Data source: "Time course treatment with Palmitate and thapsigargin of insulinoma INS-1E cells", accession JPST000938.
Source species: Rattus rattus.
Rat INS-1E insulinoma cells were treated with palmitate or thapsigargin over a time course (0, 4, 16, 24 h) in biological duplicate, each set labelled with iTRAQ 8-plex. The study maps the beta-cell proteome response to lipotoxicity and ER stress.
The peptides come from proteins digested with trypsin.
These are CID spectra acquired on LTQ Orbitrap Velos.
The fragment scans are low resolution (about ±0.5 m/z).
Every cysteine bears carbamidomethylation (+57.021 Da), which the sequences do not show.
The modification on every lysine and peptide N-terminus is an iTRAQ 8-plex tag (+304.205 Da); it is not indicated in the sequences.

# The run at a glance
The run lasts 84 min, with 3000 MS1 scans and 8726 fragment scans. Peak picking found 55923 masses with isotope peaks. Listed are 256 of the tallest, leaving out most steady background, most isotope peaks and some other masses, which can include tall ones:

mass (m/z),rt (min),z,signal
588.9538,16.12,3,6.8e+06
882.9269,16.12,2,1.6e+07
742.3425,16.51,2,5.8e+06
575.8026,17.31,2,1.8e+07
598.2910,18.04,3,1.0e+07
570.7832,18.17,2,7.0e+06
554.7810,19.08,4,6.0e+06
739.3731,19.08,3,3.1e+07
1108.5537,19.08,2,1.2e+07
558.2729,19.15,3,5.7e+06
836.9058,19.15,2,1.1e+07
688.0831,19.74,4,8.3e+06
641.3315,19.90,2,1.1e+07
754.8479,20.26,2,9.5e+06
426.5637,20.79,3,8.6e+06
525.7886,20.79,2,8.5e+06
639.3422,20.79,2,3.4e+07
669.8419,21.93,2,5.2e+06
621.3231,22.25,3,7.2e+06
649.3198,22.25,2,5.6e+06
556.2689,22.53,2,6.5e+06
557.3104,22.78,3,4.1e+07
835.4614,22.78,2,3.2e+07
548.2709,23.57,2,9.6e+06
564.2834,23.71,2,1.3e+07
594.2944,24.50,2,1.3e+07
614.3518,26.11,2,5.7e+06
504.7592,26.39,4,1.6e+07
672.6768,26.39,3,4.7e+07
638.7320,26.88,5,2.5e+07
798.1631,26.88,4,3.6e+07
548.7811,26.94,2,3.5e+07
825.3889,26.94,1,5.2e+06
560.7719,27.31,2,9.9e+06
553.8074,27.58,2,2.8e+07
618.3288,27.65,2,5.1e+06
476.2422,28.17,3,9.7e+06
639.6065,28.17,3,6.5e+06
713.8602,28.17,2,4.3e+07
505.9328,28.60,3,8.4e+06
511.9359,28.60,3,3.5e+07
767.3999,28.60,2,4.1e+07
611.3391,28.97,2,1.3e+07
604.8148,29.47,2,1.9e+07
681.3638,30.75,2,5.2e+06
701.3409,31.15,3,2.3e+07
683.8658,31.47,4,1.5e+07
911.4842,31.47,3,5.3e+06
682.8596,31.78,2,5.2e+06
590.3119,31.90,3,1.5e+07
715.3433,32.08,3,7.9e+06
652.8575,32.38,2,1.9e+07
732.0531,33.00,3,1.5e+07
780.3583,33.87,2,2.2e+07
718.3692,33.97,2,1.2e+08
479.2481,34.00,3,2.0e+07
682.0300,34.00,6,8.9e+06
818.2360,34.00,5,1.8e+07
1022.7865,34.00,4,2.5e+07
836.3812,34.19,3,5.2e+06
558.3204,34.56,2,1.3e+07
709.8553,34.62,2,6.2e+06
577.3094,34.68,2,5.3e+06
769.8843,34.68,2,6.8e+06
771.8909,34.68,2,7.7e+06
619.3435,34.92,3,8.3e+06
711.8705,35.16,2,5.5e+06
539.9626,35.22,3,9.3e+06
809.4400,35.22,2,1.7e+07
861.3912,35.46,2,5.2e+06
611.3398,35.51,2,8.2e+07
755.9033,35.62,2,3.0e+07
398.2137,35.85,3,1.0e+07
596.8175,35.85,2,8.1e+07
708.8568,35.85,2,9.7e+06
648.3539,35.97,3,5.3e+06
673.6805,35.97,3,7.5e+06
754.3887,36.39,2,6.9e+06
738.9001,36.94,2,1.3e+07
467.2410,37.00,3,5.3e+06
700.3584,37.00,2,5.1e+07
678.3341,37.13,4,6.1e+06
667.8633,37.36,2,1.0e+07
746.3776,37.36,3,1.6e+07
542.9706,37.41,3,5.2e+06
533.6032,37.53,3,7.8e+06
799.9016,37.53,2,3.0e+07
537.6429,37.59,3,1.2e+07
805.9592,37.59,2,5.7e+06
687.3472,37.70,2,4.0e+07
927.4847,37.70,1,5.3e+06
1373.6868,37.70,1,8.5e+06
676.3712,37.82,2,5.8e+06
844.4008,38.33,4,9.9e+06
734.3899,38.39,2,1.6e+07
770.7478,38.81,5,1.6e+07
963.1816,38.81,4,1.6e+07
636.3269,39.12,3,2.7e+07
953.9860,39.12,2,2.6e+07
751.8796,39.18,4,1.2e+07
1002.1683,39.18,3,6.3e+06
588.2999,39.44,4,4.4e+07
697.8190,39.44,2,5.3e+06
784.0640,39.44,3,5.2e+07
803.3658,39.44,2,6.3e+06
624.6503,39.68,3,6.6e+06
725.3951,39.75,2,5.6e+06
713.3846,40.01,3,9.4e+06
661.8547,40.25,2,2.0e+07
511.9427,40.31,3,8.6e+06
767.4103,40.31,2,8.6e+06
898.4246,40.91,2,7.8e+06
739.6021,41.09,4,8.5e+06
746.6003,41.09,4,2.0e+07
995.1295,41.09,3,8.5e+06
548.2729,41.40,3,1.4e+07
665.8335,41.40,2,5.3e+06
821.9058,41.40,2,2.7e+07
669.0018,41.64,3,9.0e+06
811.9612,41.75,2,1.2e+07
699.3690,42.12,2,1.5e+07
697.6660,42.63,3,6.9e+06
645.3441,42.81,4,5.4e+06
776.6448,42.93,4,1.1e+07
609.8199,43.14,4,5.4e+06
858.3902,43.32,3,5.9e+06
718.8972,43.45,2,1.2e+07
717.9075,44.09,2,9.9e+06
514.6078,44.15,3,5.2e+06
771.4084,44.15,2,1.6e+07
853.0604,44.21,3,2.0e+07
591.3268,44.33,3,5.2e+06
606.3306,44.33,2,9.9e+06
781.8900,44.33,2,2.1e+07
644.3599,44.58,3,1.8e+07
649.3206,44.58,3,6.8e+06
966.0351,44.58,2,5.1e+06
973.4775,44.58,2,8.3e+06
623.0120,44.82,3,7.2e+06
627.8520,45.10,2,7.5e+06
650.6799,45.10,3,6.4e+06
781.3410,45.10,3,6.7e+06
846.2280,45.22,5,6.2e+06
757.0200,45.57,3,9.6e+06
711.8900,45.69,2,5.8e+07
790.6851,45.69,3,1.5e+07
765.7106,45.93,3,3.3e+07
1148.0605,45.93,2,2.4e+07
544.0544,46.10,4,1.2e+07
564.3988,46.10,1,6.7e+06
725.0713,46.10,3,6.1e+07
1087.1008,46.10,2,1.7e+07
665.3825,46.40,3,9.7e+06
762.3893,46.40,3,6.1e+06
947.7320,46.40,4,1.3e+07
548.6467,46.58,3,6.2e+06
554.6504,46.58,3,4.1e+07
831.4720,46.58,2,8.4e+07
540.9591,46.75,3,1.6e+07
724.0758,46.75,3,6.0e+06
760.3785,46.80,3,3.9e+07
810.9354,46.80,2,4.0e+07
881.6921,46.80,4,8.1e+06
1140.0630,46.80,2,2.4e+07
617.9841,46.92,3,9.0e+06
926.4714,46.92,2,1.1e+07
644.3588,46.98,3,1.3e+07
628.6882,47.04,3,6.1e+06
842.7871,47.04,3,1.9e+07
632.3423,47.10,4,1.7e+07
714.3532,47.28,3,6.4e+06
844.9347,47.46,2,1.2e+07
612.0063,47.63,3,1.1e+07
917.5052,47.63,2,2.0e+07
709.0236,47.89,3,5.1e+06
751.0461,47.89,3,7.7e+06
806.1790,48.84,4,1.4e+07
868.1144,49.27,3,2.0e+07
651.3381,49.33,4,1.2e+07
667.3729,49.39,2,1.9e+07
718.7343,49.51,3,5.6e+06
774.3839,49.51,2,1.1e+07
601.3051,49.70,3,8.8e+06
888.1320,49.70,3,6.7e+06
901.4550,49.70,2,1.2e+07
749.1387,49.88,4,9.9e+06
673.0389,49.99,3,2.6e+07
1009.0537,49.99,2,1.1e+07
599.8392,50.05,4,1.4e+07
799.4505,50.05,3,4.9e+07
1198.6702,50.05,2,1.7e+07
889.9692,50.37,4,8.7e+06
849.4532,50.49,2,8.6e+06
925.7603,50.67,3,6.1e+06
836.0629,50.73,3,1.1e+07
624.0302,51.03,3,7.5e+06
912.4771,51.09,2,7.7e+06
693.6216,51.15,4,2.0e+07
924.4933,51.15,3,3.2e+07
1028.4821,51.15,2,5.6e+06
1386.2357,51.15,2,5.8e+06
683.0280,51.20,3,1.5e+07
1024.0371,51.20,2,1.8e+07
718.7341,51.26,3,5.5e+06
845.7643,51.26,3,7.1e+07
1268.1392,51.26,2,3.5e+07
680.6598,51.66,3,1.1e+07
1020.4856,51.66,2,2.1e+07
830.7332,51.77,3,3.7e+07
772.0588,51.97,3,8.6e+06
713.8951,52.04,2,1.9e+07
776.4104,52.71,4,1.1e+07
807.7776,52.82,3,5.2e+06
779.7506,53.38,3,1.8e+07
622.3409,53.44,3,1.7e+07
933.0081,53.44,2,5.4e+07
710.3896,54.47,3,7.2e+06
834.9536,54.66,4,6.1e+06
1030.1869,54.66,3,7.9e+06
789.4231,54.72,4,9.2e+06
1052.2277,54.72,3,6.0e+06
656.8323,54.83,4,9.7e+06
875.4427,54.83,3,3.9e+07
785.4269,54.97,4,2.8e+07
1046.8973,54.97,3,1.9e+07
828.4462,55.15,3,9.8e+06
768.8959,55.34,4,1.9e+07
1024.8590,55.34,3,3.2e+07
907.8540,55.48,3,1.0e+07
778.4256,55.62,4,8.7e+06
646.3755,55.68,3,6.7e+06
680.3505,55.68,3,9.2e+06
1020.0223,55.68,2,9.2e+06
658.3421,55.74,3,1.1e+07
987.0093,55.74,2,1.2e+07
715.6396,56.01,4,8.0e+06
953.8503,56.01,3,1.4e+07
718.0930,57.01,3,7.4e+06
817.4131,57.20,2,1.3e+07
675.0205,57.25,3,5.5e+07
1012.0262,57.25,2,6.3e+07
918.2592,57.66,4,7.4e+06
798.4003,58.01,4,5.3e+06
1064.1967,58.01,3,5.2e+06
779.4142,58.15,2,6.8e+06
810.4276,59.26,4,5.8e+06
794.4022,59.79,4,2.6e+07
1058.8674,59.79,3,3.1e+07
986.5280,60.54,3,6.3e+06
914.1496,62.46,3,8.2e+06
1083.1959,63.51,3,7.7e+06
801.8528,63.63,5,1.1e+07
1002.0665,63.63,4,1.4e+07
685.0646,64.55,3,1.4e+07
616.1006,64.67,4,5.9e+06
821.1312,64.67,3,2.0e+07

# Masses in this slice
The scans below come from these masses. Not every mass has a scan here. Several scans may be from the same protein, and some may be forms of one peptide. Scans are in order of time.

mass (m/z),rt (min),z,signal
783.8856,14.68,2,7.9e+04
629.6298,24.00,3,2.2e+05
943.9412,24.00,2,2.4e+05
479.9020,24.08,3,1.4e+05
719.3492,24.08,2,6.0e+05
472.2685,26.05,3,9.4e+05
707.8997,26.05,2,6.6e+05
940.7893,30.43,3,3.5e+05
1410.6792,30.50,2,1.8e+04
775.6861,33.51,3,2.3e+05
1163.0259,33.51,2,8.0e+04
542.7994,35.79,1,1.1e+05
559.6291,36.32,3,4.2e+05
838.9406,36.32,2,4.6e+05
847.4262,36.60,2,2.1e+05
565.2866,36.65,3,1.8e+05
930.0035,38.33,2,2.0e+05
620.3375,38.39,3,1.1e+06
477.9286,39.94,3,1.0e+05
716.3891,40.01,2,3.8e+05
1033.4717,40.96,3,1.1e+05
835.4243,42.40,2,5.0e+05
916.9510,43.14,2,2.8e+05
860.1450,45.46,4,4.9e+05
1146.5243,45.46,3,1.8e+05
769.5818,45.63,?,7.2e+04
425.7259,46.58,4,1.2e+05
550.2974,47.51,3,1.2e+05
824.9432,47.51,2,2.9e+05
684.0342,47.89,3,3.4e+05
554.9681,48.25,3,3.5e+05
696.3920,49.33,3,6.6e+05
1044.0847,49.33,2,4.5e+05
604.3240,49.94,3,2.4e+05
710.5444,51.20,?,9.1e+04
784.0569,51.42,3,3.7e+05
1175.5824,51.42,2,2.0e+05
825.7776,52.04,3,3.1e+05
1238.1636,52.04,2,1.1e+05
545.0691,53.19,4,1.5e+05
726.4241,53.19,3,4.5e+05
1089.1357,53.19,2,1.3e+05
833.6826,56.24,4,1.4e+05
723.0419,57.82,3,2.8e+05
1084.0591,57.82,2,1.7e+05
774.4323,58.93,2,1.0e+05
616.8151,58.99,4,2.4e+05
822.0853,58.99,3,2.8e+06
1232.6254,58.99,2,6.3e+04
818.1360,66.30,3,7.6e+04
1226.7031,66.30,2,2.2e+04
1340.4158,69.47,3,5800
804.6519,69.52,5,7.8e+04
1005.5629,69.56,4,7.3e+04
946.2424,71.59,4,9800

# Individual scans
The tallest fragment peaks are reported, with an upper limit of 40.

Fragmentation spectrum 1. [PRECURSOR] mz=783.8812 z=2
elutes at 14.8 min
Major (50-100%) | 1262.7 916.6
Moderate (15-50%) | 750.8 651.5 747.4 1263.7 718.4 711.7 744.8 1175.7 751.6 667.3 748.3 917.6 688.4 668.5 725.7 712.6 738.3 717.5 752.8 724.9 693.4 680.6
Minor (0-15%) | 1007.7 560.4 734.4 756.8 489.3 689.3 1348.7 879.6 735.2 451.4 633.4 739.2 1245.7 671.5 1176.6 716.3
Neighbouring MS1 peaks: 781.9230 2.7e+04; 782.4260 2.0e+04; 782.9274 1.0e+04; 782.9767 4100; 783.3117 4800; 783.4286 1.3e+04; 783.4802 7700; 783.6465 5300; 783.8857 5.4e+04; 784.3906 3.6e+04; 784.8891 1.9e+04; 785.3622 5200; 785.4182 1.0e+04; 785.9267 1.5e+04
Shortlist: {"SGSDEVQAGQER": 0.90}
Interpreted peaks:
y4	489.3
y5	560.4
b4-H2O	633.4
b4	651.5
y6	688.4
y6 isotope	689.3
b6	879.6
y8	916.6
y8 isotope	917.6
b7	1007.7
y11	1175.7
y11 isotope	1176.6
b10-H2O	1245.7

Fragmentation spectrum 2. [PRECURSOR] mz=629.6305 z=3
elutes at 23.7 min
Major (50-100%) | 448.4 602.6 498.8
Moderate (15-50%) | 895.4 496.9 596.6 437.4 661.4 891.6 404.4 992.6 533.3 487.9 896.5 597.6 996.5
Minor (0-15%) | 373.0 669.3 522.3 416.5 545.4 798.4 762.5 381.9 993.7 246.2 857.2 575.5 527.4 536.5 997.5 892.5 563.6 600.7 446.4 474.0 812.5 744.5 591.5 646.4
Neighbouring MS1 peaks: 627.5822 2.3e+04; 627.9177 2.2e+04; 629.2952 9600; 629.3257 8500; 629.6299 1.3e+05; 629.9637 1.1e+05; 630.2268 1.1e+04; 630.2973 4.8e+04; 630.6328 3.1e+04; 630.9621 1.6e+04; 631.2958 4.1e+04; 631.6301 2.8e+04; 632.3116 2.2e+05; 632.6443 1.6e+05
Shortlist: {"VEQTETPEM(+15.99)M(+15.99)EAR": 0.99}
Interpreted peaks:
y2	246.2
b4++	381.9
b1	404.4
b5++	446.4
y7++	448.4
b6-H2O++	487.9
b6++	496.9
y8++	498.8
y4	522.3
b2	533.3
b7-H2O++	536.5
b7++	545.4
y9++	563.6
b3	661.4
y5	669.3
b4-H2O	744.5
b4	762.5
y6	798.4
b11-H2O++	812.5
b12++	857.2
b5	891.6
b5 isotope	892.5
y7	895.4
y7 isotope	896.5
b6	992.6
b6 isotope	993.7
y8	996.5
y8 isotope	997.5

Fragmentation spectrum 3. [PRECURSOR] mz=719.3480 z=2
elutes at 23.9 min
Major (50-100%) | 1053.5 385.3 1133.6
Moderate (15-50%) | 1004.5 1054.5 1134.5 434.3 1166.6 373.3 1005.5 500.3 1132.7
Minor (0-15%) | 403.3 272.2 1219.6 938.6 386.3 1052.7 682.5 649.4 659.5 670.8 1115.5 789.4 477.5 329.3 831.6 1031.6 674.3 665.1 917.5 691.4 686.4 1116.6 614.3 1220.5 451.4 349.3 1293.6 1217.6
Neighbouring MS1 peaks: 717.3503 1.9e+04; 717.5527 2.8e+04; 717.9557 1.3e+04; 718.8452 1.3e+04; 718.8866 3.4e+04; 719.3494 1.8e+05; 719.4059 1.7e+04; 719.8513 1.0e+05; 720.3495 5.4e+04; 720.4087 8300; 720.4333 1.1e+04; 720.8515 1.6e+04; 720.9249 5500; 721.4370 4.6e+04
Shortlist: {"ESQCEDIPR": 0.99}
Interpreted peaks:
y2	272.2
y3	385.3
y3 isotope	386.3
b1	434.3
y4	500.3
b3	649.4
y6	789.4
y7	917.5
b5	938.6
y8	1004.5
y8 isotope	1005.5
b6	1053.5
b6 isotope	1054.5
b7	1166.6

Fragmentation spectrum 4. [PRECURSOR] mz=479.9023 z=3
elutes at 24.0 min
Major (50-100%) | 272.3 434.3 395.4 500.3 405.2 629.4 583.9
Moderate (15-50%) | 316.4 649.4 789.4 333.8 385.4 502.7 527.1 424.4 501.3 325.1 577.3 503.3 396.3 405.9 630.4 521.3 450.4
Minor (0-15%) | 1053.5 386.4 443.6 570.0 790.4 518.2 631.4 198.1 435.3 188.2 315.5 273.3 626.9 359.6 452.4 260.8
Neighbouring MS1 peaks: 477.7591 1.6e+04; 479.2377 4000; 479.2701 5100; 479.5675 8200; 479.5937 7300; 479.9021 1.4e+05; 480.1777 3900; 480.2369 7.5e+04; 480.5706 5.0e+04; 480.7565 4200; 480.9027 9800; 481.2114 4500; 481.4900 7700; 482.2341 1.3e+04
The same neutral mass as scan 3, at another charge and at about the same time. The peaks in common include that scan's b1, b3, b6, y2, y3, y4 and y6.
Shortlist: {"ESQCEDIPR": 0.99}
Interpreted peaks:
y2	272.3
y5++	315.5
y3	385.4
y6++	395.4
b4++	405.2
b1	434.3
b1 isotope	435.3
y7-H2O++	450.4
y4	500.3
y4 isotope	501.3
y8++	502.7
b2	521.3
b7++	583.9
y5	629.4
y5 isotope	630.4
b3	649.4
y6	789.4
y6 isotope	790.4
b6	1053.5

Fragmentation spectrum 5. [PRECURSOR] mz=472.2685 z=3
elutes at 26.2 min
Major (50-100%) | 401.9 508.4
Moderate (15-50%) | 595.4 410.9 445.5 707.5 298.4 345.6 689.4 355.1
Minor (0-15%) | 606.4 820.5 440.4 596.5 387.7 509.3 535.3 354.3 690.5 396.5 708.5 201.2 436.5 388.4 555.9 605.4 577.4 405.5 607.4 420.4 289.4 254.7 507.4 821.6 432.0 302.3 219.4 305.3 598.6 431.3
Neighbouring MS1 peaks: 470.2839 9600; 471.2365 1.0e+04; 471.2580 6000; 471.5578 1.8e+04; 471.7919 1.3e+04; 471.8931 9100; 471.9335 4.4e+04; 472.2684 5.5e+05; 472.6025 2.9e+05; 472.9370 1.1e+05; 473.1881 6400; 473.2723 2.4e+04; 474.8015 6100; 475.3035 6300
Shortlist: {"DDATLSGK": 0.99}
Interpreted peaks:
y2++	254.7
y3++	298.4
b4++	354.3
y4++	355.1
b5-H2O++	401.9
y5++	405.5
b5++	410.9
b1	420.4
b6-H2O++	445.5
a2	507.4
y2	508.4
y2 isotope	509.3
b2	535.3
y3-H2O	577.4
y3	595.4
y3 isotope	596.5
b3	606.4
b3 isotope	607.4
b4-H2O	689.4
b4	707.5
b5	820.5
b5 isotope	821.6

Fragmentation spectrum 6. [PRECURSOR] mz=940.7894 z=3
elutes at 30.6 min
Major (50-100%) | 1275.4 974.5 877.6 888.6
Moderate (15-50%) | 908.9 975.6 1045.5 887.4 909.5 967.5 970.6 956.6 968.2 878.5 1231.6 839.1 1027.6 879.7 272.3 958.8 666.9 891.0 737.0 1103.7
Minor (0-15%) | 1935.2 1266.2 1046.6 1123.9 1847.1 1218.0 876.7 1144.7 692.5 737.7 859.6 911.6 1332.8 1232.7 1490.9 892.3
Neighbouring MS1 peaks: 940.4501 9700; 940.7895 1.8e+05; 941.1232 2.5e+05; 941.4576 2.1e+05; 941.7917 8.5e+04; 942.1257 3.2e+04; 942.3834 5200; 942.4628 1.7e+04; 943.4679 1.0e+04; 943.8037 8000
Shortlist: {"SVGNSQPEQTSAGEVASPQSSTDPR": 0.90}
Interpreted peaks:
y2	272.3
b10++	666.9
y14-H2O++	692.5
b12-H2O++	737.0
b14++	839.1
y17++ or b6-H2O	859.6
b6	877.6
b6 isotope	878.5
y8	887.4
b15++	888.6
b7-H2O or y9-H2O	956.6
b17-H2O++	958.8
b17++	967.5
y9 or b7	974.5
y10-H2O or y20-H2O++	1027.6
y10	1045.5
y10 isotope	1046.6
b8	1103.7
b20++	1123.9
y11	1144.7
b22++	1218.0
b9	1231.6
b9 isotope	1232.7
b23-H2O++	1266.2
b23++	1275.4
b10	1332.8
b12	1490.9
b16 or y18	1847.1

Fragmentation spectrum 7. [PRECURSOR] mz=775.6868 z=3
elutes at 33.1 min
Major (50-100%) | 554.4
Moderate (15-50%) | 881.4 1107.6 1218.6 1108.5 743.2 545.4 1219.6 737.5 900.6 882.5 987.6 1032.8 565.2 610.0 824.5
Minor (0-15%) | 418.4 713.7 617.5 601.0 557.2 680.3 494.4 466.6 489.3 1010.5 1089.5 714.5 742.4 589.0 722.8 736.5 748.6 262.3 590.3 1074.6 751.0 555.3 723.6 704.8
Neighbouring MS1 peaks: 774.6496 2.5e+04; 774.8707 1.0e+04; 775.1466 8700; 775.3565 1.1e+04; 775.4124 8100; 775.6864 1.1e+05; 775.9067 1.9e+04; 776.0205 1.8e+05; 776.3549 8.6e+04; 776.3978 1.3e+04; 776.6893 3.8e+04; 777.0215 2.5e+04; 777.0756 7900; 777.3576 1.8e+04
Shortlist: {"LATM(+15.99)YSSGSPEGGSDSSESR": 0.99}
Interpreted peaks:
y2	262.3
b1	418.4
b2	489.3
y11-H2O++	545.4
y11++	554.4
y5	565.2
y12-H2O++	589.0
b9++	610.0
y13-H2O++	617.5
y6	680.3
y15++ or b11-H2O++	713.7
b11++	722.8
b4	737.5
y8	824.5
y9	881.4
y9 isotope	882.5
b5	900.6
b6	987.6
y10	1010.5
b18++	1032.8
b7	1074.6
y11-H2O	1089.5
y11	1107.6
y11 isotope	1108.5
b9	1218.6
b9 isotope	1219.6

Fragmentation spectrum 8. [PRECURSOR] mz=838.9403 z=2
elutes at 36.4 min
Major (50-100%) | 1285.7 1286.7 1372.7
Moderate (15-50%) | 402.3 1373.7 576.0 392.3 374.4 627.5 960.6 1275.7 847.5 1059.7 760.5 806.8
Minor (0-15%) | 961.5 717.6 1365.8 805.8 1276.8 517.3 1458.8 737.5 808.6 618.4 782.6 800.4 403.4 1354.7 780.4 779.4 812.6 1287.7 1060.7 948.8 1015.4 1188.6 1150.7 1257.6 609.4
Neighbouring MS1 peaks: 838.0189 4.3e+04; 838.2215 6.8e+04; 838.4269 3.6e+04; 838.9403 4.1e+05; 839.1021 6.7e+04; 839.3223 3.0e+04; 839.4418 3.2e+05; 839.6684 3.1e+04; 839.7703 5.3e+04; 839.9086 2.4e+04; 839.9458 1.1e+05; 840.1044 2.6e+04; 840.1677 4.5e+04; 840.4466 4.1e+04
Shortlist: {"SPEVLSGGEDGAVR": 0.99}
Interpreted peaks:
b1	392.3
y4	402.3
y4 isotope	403.4
y5	517.3
b3	618.4
b4	717.6
y8	760.5
b5-H2O	812.6
y9	847.5
y10	960.6
y10 isotope	961.5
y11	1059.7
y11 isotope	1060.7
y12	1188.6
b10-H2O	1257.6
b10	1275.7
b10 isotope	1276.8
y13	1285.7
y13 isotope	1286.7

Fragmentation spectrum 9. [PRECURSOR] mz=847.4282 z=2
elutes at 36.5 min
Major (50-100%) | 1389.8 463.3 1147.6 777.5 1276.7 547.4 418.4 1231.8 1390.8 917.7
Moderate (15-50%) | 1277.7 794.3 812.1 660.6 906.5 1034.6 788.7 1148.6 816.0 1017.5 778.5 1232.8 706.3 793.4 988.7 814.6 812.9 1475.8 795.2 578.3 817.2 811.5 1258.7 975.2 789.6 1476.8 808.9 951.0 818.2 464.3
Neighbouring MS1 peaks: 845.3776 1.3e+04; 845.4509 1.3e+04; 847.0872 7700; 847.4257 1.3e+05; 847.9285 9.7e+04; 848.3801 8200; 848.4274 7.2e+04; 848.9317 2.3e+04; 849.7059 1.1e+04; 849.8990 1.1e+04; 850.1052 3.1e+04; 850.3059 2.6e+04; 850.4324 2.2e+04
Shortlist: {"LELQEAQDQCR": 0.99}
Interpreted peaks:
b1	418.4
y3	463.3
y3 isotope	464.3
b2	547.4
y4	578.3
b3	660.6
y5	706.3
y6	777.5
y6 isotope	778.5
b4	788.7
b4 isotope	789.6
y7	906.5
b5	917.7
b6	988.7
y8	1034.6
y9	1147.6
y9 isotope	1148.6
b8	1231.8
b8 isotope	1232.8
y10-H2O	1258.7
y10	1276.7
y10 isotope	1277.7

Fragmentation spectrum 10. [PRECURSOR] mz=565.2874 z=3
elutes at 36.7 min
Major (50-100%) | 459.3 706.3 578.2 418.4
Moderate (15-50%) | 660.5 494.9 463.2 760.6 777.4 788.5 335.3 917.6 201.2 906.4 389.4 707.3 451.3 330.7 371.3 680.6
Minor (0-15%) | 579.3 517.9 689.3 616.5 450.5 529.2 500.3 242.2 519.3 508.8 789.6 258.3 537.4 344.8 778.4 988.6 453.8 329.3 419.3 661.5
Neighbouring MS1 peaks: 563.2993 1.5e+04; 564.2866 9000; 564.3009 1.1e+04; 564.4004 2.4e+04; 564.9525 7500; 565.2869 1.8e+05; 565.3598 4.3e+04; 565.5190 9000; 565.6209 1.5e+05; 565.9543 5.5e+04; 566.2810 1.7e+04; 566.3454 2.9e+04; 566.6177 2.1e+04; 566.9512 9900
Same neutral mass as scan 9, at another charge and at about the same time. Recurring here: that scan's b4, b5, b6, y3, y4, y5, y6 and y7.
Shortlist: {"LELQEAQDQCR": 0.99}
Interpreted peaks:
y2	335.3
y5-H2O++	344.8
y6++	389.4
b1	418.4
b1 isotope	419.3
b5-H2O++	450.5
y7++	453.8
b5++	459.3
y3	463.2
b6++	494.9
y8-H2O++	508.8
y8++	517.9
a2	519.3
y4	578.2
y4 isotope	579.3
b8++	616.5
b3	660.5
b3 isotope	661.5
b9++	680.6
y5-NH3	689.3
y5	706.3
y5 isotope	707.3
b10++	760.6
y6	777.4
y6 isotope	778.4
b4	788.5
b4 isotope	789.6
y7	906.4
b5	917.6
b6	988.6

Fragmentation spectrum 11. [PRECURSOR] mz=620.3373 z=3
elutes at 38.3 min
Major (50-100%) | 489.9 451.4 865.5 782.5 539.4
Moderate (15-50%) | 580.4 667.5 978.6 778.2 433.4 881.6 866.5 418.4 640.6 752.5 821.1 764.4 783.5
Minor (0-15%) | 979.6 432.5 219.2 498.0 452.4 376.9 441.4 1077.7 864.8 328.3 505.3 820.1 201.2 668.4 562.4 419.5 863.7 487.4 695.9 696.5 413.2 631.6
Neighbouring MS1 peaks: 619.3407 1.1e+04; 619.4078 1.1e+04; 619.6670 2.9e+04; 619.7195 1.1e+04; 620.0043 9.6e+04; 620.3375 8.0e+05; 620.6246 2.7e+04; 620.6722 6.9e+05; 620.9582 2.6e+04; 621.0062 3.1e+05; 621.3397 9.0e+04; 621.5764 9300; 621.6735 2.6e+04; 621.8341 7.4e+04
Shortlist: {"NM(+15.99)DAIIVDSEK": 0.99}
Interpreted peaks:
b4++	376.9
y5-H2O++	432.5
b5++ or y1-H2O	433.4
y5++	441.4
y1	451.4
y1 isotope	452.4
b6++	489.9
y6++	498.0
b7++	539.4
y2-H2O	562.4
y2	580.4
b9-H2O++	631.6
b9++	640.6
y3	667.5
y3 isotope	668.4
b10-H2O++	695.9
b4	752.5
y4-H2O	764.4
y4	782.5
y4 isotope	783.5
b5	865.5
b5 isotope	866.5
y5	881.6
b6	978.6
b6 isotope	979.6
b7	1077.7

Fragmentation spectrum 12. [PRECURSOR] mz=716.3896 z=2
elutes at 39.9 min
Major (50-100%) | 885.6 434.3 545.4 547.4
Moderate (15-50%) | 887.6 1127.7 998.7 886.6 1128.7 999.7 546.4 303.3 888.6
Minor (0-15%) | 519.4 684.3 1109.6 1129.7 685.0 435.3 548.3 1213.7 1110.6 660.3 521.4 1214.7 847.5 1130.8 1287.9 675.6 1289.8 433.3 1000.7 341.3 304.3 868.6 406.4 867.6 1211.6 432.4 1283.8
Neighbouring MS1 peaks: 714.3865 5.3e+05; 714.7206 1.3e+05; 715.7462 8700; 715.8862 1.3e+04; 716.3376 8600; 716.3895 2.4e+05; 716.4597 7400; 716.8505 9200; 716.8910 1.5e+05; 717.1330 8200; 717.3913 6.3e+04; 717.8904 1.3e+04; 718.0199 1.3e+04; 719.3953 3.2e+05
Shortlist: {"ELPQDLEGAR": 0.99}
Interpreted peaks:
y3	303.3
a1	406.4
y4	432.4
b1	434.3
b1 isotope	435.3
a2	519.4
y5	545.4
y5 isotope	546.4
b2	547.4
b2 isotope	548.3
y6	660.3
y8-H2O	867.6
y8-NH3	868.6
y8	885.6
y8 isotope	886.6
b5	887.6
b5 isotope	888.6
y9	998.7
y9 isotope	999.7
b7	1129.7
b7 isotope	1130.8

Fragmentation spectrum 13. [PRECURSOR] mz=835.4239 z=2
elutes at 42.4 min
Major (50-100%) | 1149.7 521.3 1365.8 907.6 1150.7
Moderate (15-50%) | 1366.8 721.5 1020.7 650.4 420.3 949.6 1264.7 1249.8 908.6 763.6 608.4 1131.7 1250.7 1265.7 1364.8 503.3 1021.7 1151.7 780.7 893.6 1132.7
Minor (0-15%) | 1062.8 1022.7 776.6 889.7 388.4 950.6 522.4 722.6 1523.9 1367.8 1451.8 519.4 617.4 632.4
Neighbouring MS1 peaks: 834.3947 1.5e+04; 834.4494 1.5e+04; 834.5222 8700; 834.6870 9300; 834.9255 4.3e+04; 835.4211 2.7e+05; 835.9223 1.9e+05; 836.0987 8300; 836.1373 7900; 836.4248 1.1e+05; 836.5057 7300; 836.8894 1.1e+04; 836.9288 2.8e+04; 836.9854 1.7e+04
Shortlist: {"TDEIGEICVSSR": 0.99}
Interpreted peaks:
b2-H2O	503.3
b2	521.3
b2 isotope	522.4
y5	608.4
b3-H2O	632.4
b3	650.4
y6	721.5
y6 isotope	722.6
b4	763.6
y8	907.6
y8 isotope	908.6
b6	949.6
b6 isotope	950.6
y9	1020.7
y9 isotope	1021.7
b7	1062.8
y10-H2O	1131.7
y10	1149.7
y10 isotope	1150.7
y11	1264.7
y11 isotope	1265.7

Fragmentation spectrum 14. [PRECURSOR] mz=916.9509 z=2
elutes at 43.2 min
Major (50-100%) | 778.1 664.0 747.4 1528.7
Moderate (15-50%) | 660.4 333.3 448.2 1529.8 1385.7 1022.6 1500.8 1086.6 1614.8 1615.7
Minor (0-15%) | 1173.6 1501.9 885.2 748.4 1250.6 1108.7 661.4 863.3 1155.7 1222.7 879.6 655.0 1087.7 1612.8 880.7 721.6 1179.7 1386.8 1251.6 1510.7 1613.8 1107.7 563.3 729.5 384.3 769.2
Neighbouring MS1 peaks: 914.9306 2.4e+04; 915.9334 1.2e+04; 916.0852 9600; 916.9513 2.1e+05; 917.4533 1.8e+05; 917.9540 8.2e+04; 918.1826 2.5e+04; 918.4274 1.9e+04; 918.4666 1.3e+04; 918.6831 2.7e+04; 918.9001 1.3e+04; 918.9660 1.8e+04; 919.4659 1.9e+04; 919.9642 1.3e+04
Shortlist: unassigned

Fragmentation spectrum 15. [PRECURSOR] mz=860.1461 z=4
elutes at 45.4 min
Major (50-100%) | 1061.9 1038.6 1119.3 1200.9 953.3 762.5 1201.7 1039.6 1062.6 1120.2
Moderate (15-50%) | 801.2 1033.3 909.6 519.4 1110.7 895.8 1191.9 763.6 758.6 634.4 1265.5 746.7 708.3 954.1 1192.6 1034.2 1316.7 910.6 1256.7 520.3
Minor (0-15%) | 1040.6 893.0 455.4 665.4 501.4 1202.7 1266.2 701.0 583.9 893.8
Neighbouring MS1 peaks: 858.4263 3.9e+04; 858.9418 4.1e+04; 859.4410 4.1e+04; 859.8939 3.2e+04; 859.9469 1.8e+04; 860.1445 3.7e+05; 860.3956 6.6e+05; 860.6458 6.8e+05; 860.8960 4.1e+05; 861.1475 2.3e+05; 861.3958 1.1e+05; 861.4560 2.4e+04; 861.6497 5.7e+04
Shortlist: {"TIDQFEYDGCDNCDAYLQM(+15.99)KGNR": 0.99}
Interpreted peaks:
b5++	455.4
b2-H2O	501.4
b2	519.4
b2 isotope	520.3
y7++	583.9
b3	634.4
y8++	665.4
y9++	701.0
y15+++	708.3
y16+++	746.7
y10++	758.6
b4	762.5
b4 isotope	763.6
y17+++	801.2
y19+++	893.0
y12++	895.8
b5	909.6
b5 isotope	910.6
y13++	953.3
y14++	1033.3
b6	1038.6
b6 isotope	1039.6
y15++	1061.9
y16++	1119.3
y17++	1200.9
y18++	1265.5
b8	1316.7

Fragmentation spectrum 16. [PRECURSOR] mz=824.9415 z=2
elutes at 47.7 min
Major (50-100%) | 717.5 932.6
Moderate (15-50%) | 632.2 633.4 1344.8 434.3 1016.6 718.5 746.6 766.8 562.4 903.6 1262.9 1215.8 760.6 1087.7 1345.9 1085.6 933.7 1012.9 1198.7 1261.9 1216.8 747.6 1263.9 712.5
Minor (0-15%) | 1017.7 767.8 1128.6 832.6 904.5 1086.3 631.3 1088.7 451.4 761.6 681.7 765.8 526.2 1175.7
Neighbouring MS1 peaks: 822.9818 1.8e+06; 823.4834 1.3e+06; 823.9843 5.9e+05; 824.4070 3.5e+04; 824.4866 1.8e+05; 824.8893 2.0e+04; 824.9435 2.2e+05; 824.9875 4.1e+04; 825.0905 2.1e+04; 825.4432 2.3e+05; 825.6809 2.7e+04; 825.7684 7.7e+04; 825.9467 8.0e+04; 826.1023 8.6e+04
Shortlist: {"EQALADLNSVER": 0.99}
Interpreted peaks:
b1	434.3
b2	562.4
y6	717.5
y6 isotope	718.5
b4	746.6
b4 isotope	747.6
y7	832.6
y8	903.6
y8 isotope	904.5
b6	932.6
b6 isotope	933.7
y9	1016.6
y9 isotope	1017.7
y10	1087.7
y10 isotope	1088.7
y11-NH3	1198.7
y11	1215.8
y11 isotope	1216.8
b10	1345.9

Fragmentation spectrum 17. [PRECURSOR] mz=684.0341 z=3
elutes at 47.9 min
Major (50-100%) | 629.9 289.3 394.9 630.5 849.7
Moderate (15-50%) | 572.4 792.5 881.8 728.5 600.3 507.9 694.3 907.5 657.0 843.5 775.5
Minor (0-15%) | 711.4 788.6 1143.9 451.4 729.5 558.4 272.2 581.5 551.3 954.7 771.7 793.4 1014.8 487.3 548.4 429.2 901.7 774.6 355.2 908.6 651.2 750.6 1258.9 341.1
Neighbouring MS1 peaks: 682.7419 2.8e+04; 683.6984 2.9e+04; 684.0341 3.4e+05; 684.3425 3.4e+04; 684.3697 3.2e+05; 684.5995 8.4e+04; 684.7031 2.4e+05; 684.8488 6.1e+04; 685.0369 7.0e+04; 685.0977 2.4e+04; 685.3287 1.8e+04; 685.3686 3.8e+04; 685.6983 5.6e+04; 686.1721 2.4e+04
Shortlist: {"IRVDILEN(+0.98)QLM(+15.99)DNR": 0.99}
Interpreted peaks:
y2-NH3	272.2
y2	289.3
b4++	394.9
b5++	451.4
b6++	507.9
y4	551.3
b7++	572.4
b8++	629.9
b9++	694.3
b10++	750.6
b4-NH3	771.7
y6-NH3	775.5
b4	788.6
y6	792.5
y6 isotope	793.4
b12++	881.8
b5	901.7
y7	907.5
y7 isotope	908.6
b6	1014.8
b7	1143.9
b8	1258.9

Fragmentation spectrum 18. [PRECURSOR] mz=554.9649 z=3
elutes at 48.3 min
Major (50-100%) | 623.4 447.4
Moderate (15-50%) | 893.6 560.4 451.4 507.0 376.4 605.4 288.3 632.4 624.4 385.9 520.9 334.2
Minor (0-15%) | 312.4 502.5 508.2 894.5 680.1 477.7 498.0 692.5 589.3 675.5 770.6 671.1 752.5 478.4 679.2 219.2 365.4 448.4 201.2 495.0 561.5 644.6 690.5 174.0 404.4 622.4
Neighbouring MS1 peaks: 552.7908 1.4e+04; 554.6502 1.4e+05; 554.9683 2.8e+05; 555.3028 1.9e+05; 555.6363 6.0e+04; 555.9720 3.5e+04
Shortlist: {"AAIDW(+31.99)FDGK": 0.90}
Interpreted peaks:
y3++	312.4
b1	376.4
y4++	385.9
b2 or b5++	447.4
y1	451.4
y5++	495.0
b6++	520.9
b3	560.4
b3 isotope	561.5
y3-H2O	605.4
y3	623.4
y3 isotope	624.4
y8++	644.6
b4	675.5
y4-H2O	752.5
y4	770.6
b5	893.6
b5 isotope	894.5

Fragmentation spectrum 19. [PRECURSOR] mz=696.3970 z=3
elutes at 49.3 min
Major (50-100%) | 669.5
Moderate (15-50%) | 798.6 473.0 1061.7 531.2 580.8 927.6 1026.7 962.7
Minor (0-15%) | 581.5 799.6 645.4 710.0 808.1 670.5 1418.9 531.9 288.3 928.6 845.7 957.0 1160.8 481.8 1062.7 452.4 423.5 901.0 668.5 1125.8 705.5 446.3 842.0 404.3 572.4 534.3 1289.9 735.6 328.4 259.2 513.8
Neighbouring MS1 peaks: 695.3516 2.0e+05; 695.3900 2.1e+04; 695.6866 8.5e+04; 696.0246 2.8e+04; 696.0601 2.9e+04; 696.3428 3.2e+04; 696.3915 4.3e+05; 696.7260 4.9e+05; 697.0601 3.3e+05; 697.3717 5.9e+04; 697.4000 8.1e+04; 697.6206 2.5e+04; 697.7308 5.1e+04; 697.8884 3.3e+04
Shortlist: {"VSVN(+0.98)GTVVVEEPVGQLR": 0.85}
Interpreted peaks:
y2	288.3
b1	404.3
b7++	481.8
y9++	513.8
b8++	531.2
b9++	580.8
b10++	645.4
y6	669.5
y6 isotope	670.5
b4	705.5
b11++	710.0
y7	798.6
y7 isotope	799.6
b13++	808.1
b6-H2O	845.7
y8	927.6
y8 isotope	928.6
b16++	957.0
b7	962.7
y9	1026.7
b8	1061.7
b8 isotope	1062.7
y10	1125.8
b9	1160.8
b10	1289.9
b11	1418.9

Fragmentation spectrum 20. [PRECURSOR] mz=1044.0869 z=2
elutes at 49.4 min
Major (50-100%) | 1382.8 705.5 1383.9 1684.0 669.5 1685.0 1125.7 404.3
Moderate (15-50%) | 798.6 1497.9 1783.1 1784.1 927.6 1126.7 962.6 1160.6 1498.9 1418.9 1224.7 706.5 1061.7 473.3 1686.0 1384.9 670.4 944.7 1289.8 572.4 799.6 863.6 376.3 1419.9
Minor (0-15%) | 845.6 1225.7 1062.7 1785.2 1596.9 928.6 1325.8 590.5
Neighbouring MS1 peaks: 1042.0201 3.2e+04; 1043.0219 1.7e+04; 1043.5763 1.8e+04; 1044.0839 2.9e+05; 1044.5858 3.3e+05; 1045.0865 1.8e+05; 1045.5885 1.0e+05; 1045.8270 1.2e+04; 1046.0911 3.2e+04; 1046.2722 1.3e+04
The same neutral mass as scan 19, in a different charge state and at about the same time. Recurring here: scan 19's b8, b9, b10, b11, y6, y7, y8 and y10.
Shortlist: {"VSVN(+0.98)GTVVVEEPVGQLR": 0.99}
Interpreted peaks:
a1	376.3
b1	404.3
y4	473.3
y5 or b3-H2O	572.4
b3	590.5
y6	669.5
y6 isotope	670.4
b4	705.5
b4 isotope	706.5
y7	798.6
y7 isotope	799.6
b6-H2O	845.6
b6	863.6
y8	927.6
y8 isotope	928.6
b7-H2O	944.7
b7	962.6
b8	1061.7
b8 isotope	1062.7
y10	1125.7
y10 isotope	1126.7
b9	1160.6
y11	1224.7
y11 isotope	1225.7
b10	1289.8
y12	1325.8
y13	1382.8
y13 isotope	1383.9
b11	1418.9
b11 isotope	1419.9
y14	1497.9
y15	1596.9
y16	1684.0
y16 isotope	1685.0

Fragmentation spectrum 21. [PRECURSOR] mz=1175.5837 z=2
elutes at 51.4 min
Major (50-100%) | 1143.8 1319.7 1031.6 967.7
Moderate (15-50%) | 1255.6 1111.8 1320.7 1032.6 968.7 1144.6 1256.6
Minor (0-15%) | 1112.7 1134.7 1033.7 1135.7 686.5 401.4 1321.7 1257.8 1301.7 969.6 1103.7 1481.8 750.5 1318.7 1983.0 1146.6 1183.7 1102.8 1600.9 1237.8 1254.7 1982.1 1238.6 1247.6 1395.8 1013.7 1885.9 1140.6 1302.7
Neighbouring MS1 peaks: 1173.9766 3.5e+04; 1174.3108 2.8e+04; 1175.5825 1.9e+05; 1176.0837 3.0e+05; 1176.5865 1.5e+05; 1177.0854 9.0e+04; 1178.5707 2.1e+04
Shortlist: {"SQM(+15.99)TTSFTDPAISM(+15.99)DLLR": 0.90}
Interpreted peaks:
y3	401.4
y9-H2O	1013.7
y9	1031.6
y9 isotope	1032.6
b7	1103.7
y10	1146.6
y11	1247.6
b9-H2O	1301.7
b9	1319.7
b9 isotope	1320.7
y13	1481.8
b12	1600.9

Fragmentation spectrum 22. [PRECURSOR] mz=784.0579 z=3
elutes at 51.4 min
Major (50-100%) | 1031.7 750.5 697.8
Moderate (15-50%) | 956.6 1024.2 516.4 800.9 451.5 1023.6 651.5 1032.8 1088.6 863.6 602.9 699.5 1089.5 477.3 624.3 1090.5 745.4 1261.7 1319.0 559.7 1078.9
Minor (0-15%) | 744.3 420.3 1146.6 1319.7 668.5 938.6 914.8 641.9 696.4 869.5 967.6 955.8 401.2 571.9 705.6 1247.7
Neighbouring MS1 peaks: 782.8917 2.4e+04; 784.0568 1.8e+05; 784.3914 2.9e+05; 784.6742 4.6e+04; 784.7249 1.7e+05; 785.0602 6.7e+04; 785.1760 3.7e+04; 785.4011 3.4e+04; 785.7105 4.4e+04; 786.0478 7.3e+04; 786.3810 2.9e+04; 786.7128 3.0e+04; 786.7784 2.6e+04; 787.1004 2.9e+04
The same neutral mass as scan 21, at another charge and at about the same time. The peaks in common include that scan's y9, y10 and y11.
Shortlist: {"SQM(+15.99)TTSFTDPAISM(+15.99)DLLR": 0.99}
Interpreted peaks:
y4 or y9++	516.4
b9-H2O++	651.5
y12++	697.8
y6	750.5
b12++	800.9
y7	863.6
b5	869.5
b6-H2O	938.6
b6	956.6
y9	1031.7
y9 isotope	1032.8
b17++	1088.6
y10	1146.6
y11	1247.7

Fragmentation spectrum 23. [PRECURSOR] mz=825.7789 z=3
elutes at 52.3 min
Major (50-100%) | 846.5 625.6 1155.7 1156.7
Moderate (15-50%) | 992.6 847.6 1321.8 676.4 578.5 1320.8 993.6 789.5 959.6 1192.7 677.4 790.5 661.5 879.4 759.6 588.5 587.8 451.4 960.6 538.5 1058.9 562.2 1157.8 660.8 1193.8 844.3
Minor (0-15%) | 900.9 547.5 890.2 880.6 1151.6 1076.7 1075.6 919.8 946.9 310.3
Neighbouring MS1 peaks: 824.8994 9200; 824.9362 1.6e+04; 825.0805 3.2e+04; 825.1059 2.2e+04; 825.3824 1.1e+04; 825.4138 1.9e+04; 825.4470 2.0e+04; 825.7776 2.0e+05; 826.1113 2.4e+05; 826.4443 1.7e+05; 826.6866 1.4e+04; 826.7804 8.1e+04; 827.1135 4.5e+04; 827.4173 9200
Shortlist: {"IM(+15.99)DQAITVGAPVIGLNDSGGAR": 0.90}
Interpreted peaks:
b7++ or b2-H2O	547.5
y6	562.2
y12++	578.5
b9++	625.6
y7	676.4
y8	789.5
b14++	844.3
y9	846.5
y9 isotope	847.6
b5	879.4
b15++	900.9
y10	959.6
y10 isotope	960.6
b6	992.6
b6 isotope	993.6
b18++	1058.9
b7-H2O	1075.6
b7-NH3	1076.7
b21++	1151.6
y12	1155.7
y12 isotope	1156.7
b8	1192.7
b8 isotope	1193.8
b10	1320.8

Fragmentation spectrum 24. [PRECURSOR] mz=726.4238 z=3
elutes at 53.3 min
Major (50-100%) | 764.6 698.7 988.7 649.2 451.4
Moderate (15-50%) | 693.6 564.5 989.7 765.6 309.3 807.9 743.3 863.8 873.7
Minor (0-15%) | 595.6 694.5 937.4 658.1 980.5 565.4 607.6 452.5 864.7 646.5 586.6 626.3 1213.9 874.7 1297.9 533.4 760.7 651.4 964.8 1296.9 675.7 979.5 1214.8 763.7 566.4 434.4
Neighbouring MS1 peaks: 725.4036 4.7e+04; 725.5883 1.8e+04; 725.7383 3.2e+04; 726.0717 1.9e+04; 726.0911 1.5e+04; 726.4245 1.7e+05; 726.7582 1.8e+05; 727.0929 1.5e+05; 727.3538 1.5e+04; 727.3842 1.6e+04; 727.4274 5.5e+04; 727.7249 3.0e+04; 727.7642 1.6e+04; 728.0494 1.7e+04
Shortlist: {"EVLNLDPGATVAEIK": 0.99}
Interpreted peaks:
b1	434.4
y1	451.4
y1 isotope	452.5
b2	533.4
y2	564.5
y2 isotope	565.4
y9-H2O++	586.6
y9++	595.6
b9++	607.6
b3	646.5
b10-H2O++	649.2
b10++	658.1
y3-H2O	675.7
y3	693.6
y3 isotope	694.5
b11-H2O++	698.7
b12++	743.3
b4	760.7
y4	764.6
y4 isotope	765.6
b13++	807.9
y5 or y14-H2O++	863.8
b5	873.7
b5 isotope	874.7
y6	964.8
b6	988.7
b6 isotope	989.7
b9	1213.9
b9 isotope	1214.8
b10-H2O	1296.9
b10-NH3	1297.9

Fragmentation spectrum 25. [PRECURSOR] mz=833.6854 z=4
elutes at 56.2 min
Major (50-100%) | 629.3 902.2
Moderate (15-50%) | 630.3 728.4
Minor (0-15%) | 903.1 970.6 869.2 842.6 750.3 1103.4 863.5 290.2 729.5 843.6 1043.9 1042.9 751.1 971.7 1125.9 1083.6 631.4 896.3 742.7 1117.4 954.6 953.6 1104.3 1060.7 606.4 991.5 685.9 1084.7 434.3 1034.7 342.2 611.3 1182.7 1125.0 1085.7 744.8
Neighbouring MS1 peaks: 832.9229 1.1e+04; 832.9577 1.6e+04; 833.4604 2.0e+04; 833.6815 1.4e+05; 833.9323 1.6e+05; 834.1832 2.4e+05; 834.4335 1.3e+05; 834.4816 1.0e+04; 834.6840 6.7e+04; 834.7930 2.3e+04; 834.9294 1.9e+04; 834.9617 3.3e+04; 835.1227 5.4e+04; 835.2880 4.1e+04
Shortlist: {"EKPYFPIP(+15.99)EDCTFIQNVPLEDR": 0.20, "EKPYFP(+15.99)IPEDCTFIQNVPLEDR": 0.10, "EKP(+15.99)YFPIPEDCTFIQNVPLEDR": 0.05}
Interpreted peaks, assuming the first:
y2	290.2
b1	434.3
y5-H2O	611.3
y5	629.3
y5 isotope	630.3
b6++	685.9
y6	728.4
y6 isotope	729.5
b7++	742.7
y7	842.6
y7 isotope	843.6
b9++	863.5
y8-NH3	953.6
y8	970.6
y8 isotope	971.7
y9	1083.6
y9 isotope	1084.7
y18++	1103.4

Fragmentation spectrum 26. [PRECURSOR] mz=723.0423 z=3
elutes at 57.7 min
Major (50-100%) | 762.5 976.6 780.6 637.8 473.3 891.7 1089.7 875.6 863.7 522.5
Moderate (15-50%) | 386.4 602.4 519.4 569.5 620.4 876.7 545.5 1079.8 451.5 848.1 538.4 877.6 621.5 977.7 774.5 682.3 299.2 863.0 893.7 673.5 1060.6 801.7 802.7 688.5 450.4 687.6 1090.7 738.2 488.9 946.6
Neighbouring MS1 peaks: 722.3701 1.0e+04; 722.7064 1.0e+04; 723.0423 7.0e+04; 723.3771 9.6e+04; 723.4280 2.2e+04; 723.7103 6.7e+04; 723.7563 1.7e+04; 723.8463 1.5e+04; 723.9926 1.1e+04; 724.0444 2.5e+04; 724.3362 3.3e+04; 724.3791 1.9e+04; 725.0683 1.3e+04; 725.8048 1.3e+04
Shortlist: {"TLDGGDIINALCFSPNR": 0.99}
Interpreted peaks:
y3	386.4
y4	473.3
b7++	488.9
b2	519.4
b8++	545.5
b9++	602.4
y5	620.4
b10++	637.8
b4-H2O	673.5
b12++	774.5
y6	780.6
b13++	848.1
b6	863.7
b14++	891.7
y7	893.7
b7	976.6
b7 isotope	977.7
y9-H2O	1060.6
b8	1089.7
b8 isotope	1090.7

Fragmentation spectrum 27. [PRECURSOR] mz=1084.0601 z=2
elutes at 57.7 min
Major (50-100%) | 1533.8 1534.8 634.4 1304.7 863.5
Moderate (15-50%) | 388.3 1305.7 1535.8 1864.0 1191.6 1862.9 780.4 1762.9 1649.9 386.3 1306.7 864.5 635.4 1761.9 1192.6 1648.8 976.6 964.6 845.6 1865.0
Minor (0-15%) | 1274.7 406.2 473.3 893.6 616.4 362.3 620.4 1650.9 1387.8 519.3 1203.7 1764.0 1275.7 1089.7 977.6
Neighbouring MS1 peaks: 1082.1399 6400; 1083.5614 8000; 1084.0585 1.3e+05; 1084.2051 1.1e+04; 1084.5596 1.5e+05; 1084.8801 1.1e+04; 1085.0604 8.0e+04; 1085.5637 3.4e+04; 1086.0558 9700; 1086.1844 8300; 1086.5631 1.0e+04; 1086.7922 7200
Same neutral mass as scan 26, at another charge and at about the same time. The peaks in common include that scan's b6, b7, b8, y3, y4, y5, y6 and y7.
Shortlist: {"TLDGGDIINALCFSPNR": 0.99}
Interpreted peaks:
y3	386.3
b1	406.2
y4	473.3
b2	519.3
b3-H2O	616.4
y5	620.4
b3	634.4
b3 isotope	635.4
y6	780.4
b6-H2O	845.6
b6	863.5
b6 isotope	864.5
y7	893.6
y8	964.6
b7	976.6
b7 isotope	977.6
b8	1089.7
y10	1191.6
y10 isotope	1192.6
b9	1203.7
b10	1274.7
b10 isotope	1275.7
y11	1304.7
y11 isotope	1305.7
b11	1387.8
y14	1533.8
y14 isotope	1534.8
y15	1648.8
y15 isotope	1649.9
y16	1761.9
y16 isotope	1762.9

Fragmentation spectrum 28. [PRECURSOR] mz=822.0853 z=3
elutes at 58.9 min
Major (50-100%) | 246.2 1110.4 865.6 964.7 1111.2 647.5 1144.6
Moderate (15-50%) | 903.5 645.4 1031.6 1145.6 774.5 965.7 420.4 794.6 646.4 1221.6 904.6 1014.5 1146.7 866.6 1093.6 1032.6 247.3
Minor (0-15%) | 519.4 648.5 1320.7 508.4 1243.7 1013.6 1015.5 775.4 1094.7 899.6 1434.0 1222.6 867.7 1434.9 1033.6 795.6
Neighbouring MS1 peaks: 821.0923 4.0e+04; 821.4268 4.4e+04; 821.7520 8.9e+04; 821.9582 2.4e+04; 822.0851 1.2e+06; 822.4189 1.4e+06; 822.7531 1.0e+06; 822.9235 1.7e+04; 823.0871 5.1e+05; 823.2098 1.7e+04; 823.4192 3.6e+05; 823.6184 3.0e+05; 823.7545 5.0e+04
Shortlist: {"DVQFAVEQVLQEEHFDAR": 0.99}
Interpreted peaks:
y2	246.2
b1	420.4
y4	508.4
b2	519.4
y5	645.4
b3	647.5
b3 isotope	648.5
y6	774.5
y6 isotope	775.4
b4	794.6
b4 isotope	795.6
b5	865.6
b5 isotope	866.6
y7	903.5
y7 isotope	904.6
b6 or y16-H2O++	964.7
y8-H2O	1013.6
y8	1031.6
y8 isotope	1032.6
b7	1093.6
b7 isotope	1094.7
b16++	1110.4
y9	1144.6
b8	1221.6
b8 isotope	1222.6
y10	1243.7
b9	1320.7
b10	1434.0
b10 isotope	1434.9

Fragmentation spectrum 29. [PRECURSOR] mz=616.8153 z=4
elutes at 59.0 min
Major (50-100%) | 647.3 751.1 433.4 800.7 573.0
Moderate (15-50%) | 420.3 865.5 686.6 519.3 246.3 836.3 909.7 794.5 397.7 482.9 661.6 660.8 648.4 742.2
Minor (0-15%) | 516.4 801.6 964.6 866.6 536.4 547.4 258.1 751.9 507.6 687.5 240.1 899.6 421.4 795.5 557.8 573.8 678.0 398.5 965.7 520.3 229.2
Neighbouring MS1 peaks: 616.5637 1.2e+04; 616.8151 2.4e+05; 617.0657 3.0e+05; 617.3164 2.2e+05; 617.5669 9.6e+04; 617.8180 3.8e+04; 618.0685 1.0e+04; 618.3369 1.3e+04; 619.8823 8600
Same neutral mass as scan 28, in a different charge state and at about the same time. Recurring here: scan 28's b1, b2, b3, b4, b5 and y2.
Shortlist: {"DVQFAVEQVLQEEHFDAR": 0.99}
Interpreted peaks:
y2-NH3	229.2
y2	246.3
b1	420.3
b1 isotope	421.4
b5++	433.4
b6++	482.9
y8++	516.4
b2	519.3
b2 isotope	520.3
b7++	547.4
y14+++	557.8
y9++	573.0
b3	647.3
b3 isotope	648.4
b9++	660.8
y11++	686.6
y12++	751.1
b4	794.5
b4 isotope	795.5
y13++	800.7
y14++	836.3
b5	865.5
b5 isotope	866.6
y15++	909.7
b6	964.6
b6 isotope	965.7

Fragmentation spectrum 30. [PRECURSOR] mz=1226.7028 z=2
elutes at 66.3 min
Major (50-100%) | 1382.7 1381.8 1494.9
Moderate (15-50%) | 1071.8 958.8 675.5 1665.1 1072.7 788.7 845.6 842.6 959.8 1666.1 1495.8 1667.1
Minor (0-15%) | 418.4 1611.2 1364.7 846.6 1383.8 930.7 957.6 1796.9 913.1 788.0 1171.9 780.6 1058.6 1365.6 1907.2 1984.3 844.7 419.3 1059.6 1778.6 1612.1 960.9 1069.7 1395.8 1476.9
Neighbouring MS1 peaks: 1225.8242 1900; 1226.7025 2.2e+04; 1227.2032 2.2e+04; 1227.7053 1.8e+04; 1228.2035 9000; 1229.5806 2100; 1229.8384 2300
Shortlist: {"LQELGLLPLLTDEGSVRPTP": 0.99}
Interpreted peaks:
b1	418.4
b3	675.5
b4	788.7
y8	842.6
b5	845.6
b5 isotope	846.6
a6	930.7
y9	957.6
b6	958.8
b6 isotope	959.8
y10	1058.6
y10 isotope	1059.6
b7	1071.8
b7 isotope	1072.7
y11	1171.9
y13	1381.8
y14-H2O	1476.9
y14	1494.9
y14 isotope	1495.8
b12	1611.2
b12 isotope	1612.1
y16	1665.1
y16 isotope	1666.1
y18	1907.2

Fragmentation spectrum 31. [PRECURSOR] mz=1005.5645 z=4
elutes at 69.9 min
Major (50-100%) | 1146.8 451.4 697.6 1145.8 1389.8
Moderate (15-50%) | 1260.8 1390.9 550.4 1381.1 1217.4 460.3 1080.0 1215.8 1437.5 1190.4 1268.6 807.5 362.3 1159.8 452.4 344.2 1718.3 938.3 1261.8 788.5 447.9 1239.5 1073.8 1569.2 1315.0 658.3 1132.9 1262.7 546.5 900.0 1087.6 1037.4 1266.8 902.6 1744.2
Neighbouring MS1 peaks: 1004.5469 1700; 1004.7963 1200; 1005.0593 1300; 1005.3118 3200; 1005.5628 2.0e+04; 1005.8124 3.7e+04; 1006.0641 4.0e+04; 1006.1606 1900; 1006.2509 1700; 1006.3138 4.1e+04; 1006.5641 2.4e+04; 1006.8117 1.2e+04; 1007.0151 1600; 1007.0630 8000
Shortlist: {"QIIVEEAKQILVGDIGDTVEDPYTSFVK": 0.90}
Interpreted peaks:
y1	451.4
y1 isotope	452.4
b2	546.5
y2	550.4
y3	697.6
y14++	938.3
y7	1145.8
b17++	1215.8
y8	1260.8
y8 isotope	1261.8
y9	1389.8
y9 isotope	1390.9

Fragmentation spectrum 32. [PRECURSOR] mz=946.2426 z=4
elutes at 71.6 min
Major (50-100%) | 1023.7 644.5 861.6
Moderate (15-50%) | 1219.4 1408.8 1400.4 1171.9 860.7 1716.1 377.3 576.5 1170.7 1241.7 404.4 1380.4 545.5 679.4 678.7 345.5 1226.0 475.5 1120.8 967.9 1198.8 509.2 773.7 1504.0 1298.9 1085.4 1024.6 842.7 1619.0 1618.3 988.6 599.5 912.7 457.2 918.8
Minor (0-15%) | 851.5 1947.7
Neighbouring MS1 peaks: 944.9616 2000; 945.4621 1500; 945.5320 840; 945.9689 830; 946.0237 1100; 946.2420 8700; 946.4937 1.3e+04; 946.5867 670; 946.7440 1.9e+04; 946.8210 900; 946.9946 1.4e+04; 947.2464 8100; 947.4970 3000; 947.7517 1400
Shortlist: {"VLGPGSDGIVVTW(+31.99)KDNFDAFYSEVAELGR": 0.80}
Interpreted peaks:
y3	345.5
b1	404.4
y5	545.5
y6	644.5
y7	773.7
y8	860.7
b7-H2O	912.7
y9	1023.7
y9 isotope	1024.6
y10	1170.7
y11	1241.7
b11	1298.9
b20++	1380.4
y13	1504.0

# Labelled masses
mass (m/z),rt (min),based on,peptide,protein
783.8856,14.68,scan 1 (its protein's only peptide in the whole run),SGSDEVQAGQER,C3 (rests on one peptide)
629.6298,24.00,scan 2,VEQTETPEM(+15.99)M(+15.99)EAR,Msh6
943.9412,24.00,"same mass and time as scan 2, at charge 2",VEQTETPEM(+15.99)M(+15.99)EAR,Msh6
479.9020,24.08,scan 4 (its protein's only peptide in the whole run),ESQCEDIPR,Srfbp1 (rests on one peptide)
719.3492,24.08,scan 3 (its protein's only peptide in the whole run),ESQCEDIPR,Srfbp1 (rests on one peptide)
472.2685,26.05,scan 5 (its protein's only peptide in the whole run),DDATLSGK,Pdap1 (rests on one peptide)
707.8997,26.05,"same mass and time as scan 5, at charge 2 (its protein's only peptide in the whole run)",DDATLSGK,Pdap1 (rests on one peptide)
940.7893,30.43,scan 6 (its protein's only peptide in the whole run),SVGNSQPEQTSAGEVASPQSSTDPR,Nsd3 (rests on one peptide)
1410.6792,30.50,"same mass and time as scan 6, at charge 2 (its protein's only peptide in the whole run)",SVGNSQPEQTSAGEVASPQSSTDPR,Nsd3 (rests on one peptide)
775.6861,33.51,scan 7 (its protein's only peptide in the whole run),LATM(+15.99)YSSGSPEGGSDSSESR,Hectd1 (rests on one peptide)
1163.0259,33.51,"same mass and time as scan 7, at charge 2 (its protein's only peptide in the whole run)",LATM(+15.99)YSSGSPEGGSDSSESR,Hectd1 (rests on one peptide)
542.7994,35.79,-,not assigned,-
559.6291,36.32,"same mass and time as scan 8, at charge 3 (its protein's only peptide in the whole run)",SPEVLSGGEDGAVR,Thoc6 (rests on one peptide)
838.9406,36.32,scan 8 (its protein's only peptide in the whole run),SPEVLSGGEDGAVR,Thoc6 (rests on one peptide)
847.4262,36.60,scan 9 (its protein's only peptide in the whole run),LELQEAQDQCR,Clip2 (rests on one peptide)
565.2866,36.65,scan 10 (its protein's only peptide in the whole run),LELQEAQDQCR,Clip2 (rests on one peptide)
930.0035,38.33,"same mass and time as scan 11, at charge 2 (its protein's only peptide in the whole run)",NM(+15.99)DAIIVDSEK,Smc1a (rests on one peptide)
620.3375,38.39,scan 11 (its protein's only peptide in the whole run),NM(+15.99)DAIIVDSEK,Smc1a (rests on one peptide)
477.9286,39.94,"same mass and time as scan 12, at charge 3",ELPQDLEGAR,Trio
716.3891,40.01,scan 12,ELPQDLEGAR,Trio
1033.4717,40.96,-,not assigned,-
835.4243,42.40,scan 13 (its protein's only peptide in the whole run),TDEIGEICVSSR,Dip2b (rests on one peptide)
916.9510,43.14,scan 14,not assigned,-
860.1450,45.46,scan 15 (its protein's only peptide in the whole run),TIDQFEYDGCDNCDAYLQM(+15.99)KGNR,Supt4h1 (rests on one peptide)
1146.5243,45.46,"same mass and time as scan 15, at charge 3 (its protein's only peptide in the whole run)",TIDQFEYDGCDNCDAYLQM(+15.99)KGNR,Supt4h1 (rests on one peptide)
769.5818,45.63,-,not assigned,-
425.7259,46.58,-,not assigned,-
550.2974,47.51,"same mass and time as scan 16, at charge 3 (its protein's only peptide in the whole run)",EQALADLNSVER,Tacc1 (rests on one peptide)
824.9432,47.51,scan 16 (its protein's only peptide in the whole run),EQALADLNSVER,Tacc1 (rests on one peptide)
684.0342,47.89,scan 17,IRVDILEN(+0.98)QLM(+15.99)DNR,Gstm7
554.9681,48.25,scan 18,AAIDW(+31.99)FDGK,Taf15
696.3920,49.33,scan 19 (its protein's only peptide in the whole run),VSVN(+0.98)GTVVVEEPVGQLR,Pfas (rests on one peptide)
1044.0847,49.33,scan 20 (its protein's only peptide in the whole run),VSVN(+0.98)GTVVVEEPVGQLR,Pfas (rests on one peptide)
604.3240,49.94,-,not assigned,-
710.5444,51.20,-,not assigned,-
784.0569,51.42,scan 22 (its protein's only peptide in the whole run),SQM(+15.99)TTSFTDPAISM(+15.99)DLLR,Dnttip1 (rests on one peptide)
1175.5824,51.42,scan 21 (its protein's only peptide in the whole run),SQM(+15.99)TTSFTDPAISM(+15.99)DLLR,Dnttip1 (rests on one peptide)
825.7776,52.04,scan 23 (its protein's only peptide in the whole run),IM(+15.99)DQAITVGAPVIGLNDSGGAR,Pccb (rests on one peptide)
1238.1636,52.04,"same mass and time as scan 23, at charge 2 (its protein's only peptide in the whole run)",IM(+15.99)DQAITVGAPVIGLNDSGGAR,Pccb (rests on one peptide)
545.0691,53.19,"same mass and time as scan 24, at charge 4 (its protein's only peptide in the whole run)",EVLNLDPGATVAEIK,Sec63 (rests on one peptide)
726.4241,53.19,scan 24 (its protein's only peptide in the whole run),EVLNLDPGATVAEIK,Sec63 (rests on one peptide)
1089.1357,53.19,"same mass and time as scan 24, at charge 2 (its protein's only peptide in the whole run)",EVLNLDPGATVAEIK,Sec63 (rests on one peptide)
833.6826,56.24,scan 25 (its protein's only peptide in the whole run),EKPYFPIP(+15.99)EDCTFIQNVPLEDR (only a guess),"Hnrnpu, if the peptide is right (rests on one peptide)"
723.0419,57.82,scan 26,TLDGGDIINALCFSPNR,Rack1
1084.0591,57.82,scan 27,TLDGGDIINALCFSPNR,Rack1
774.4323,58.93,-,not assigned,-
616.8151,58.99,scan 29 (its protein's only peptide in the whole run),DVQFAVEQVLQEEHFDAR,Apeh (rests on one peptide)
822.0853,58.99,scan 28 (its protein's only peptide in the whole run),DVQFAVEQVLQEEHFDAR,Apeh (rests on one peptide)
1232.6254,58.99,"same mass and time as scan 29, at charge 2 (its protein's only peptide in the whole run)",DVQFAVEQVLQEEHFDAR,Apeh (rests on one peptide)
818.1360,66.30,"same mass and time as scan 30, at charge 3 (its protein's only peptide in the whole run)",LQELGLLPLLTDEGSVRPTP,Smug1 (rests on one peptide)
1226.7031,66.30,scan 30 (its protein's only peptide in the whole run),LQELGLLPLLTDEGSVRPTP,Smug1 (rests on one peptide)
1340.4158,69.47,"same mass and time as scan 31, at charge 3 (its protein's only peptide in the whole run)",QIIVEEAKQILVGDIGDTVEDPYTSFVK,Cfl2 (rests on one peptide)
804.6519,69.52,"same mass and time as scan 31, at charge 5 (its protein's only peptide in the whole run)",QIIVEEAKQILVGDIGDTVEDPYTSFVK,Cfl2 (rests on one peptide)
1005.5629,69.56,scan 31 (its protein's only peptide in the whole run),QIIVEEAKQILVGDIGDTVEDPYTSFVK,Cfl2 (rests on one peptide)
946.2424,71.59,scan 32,VLGPGSDGIVVTW(+31.99)KDNFDAFYSEVAELGR (uncertain),"Trio, if the peptide is right"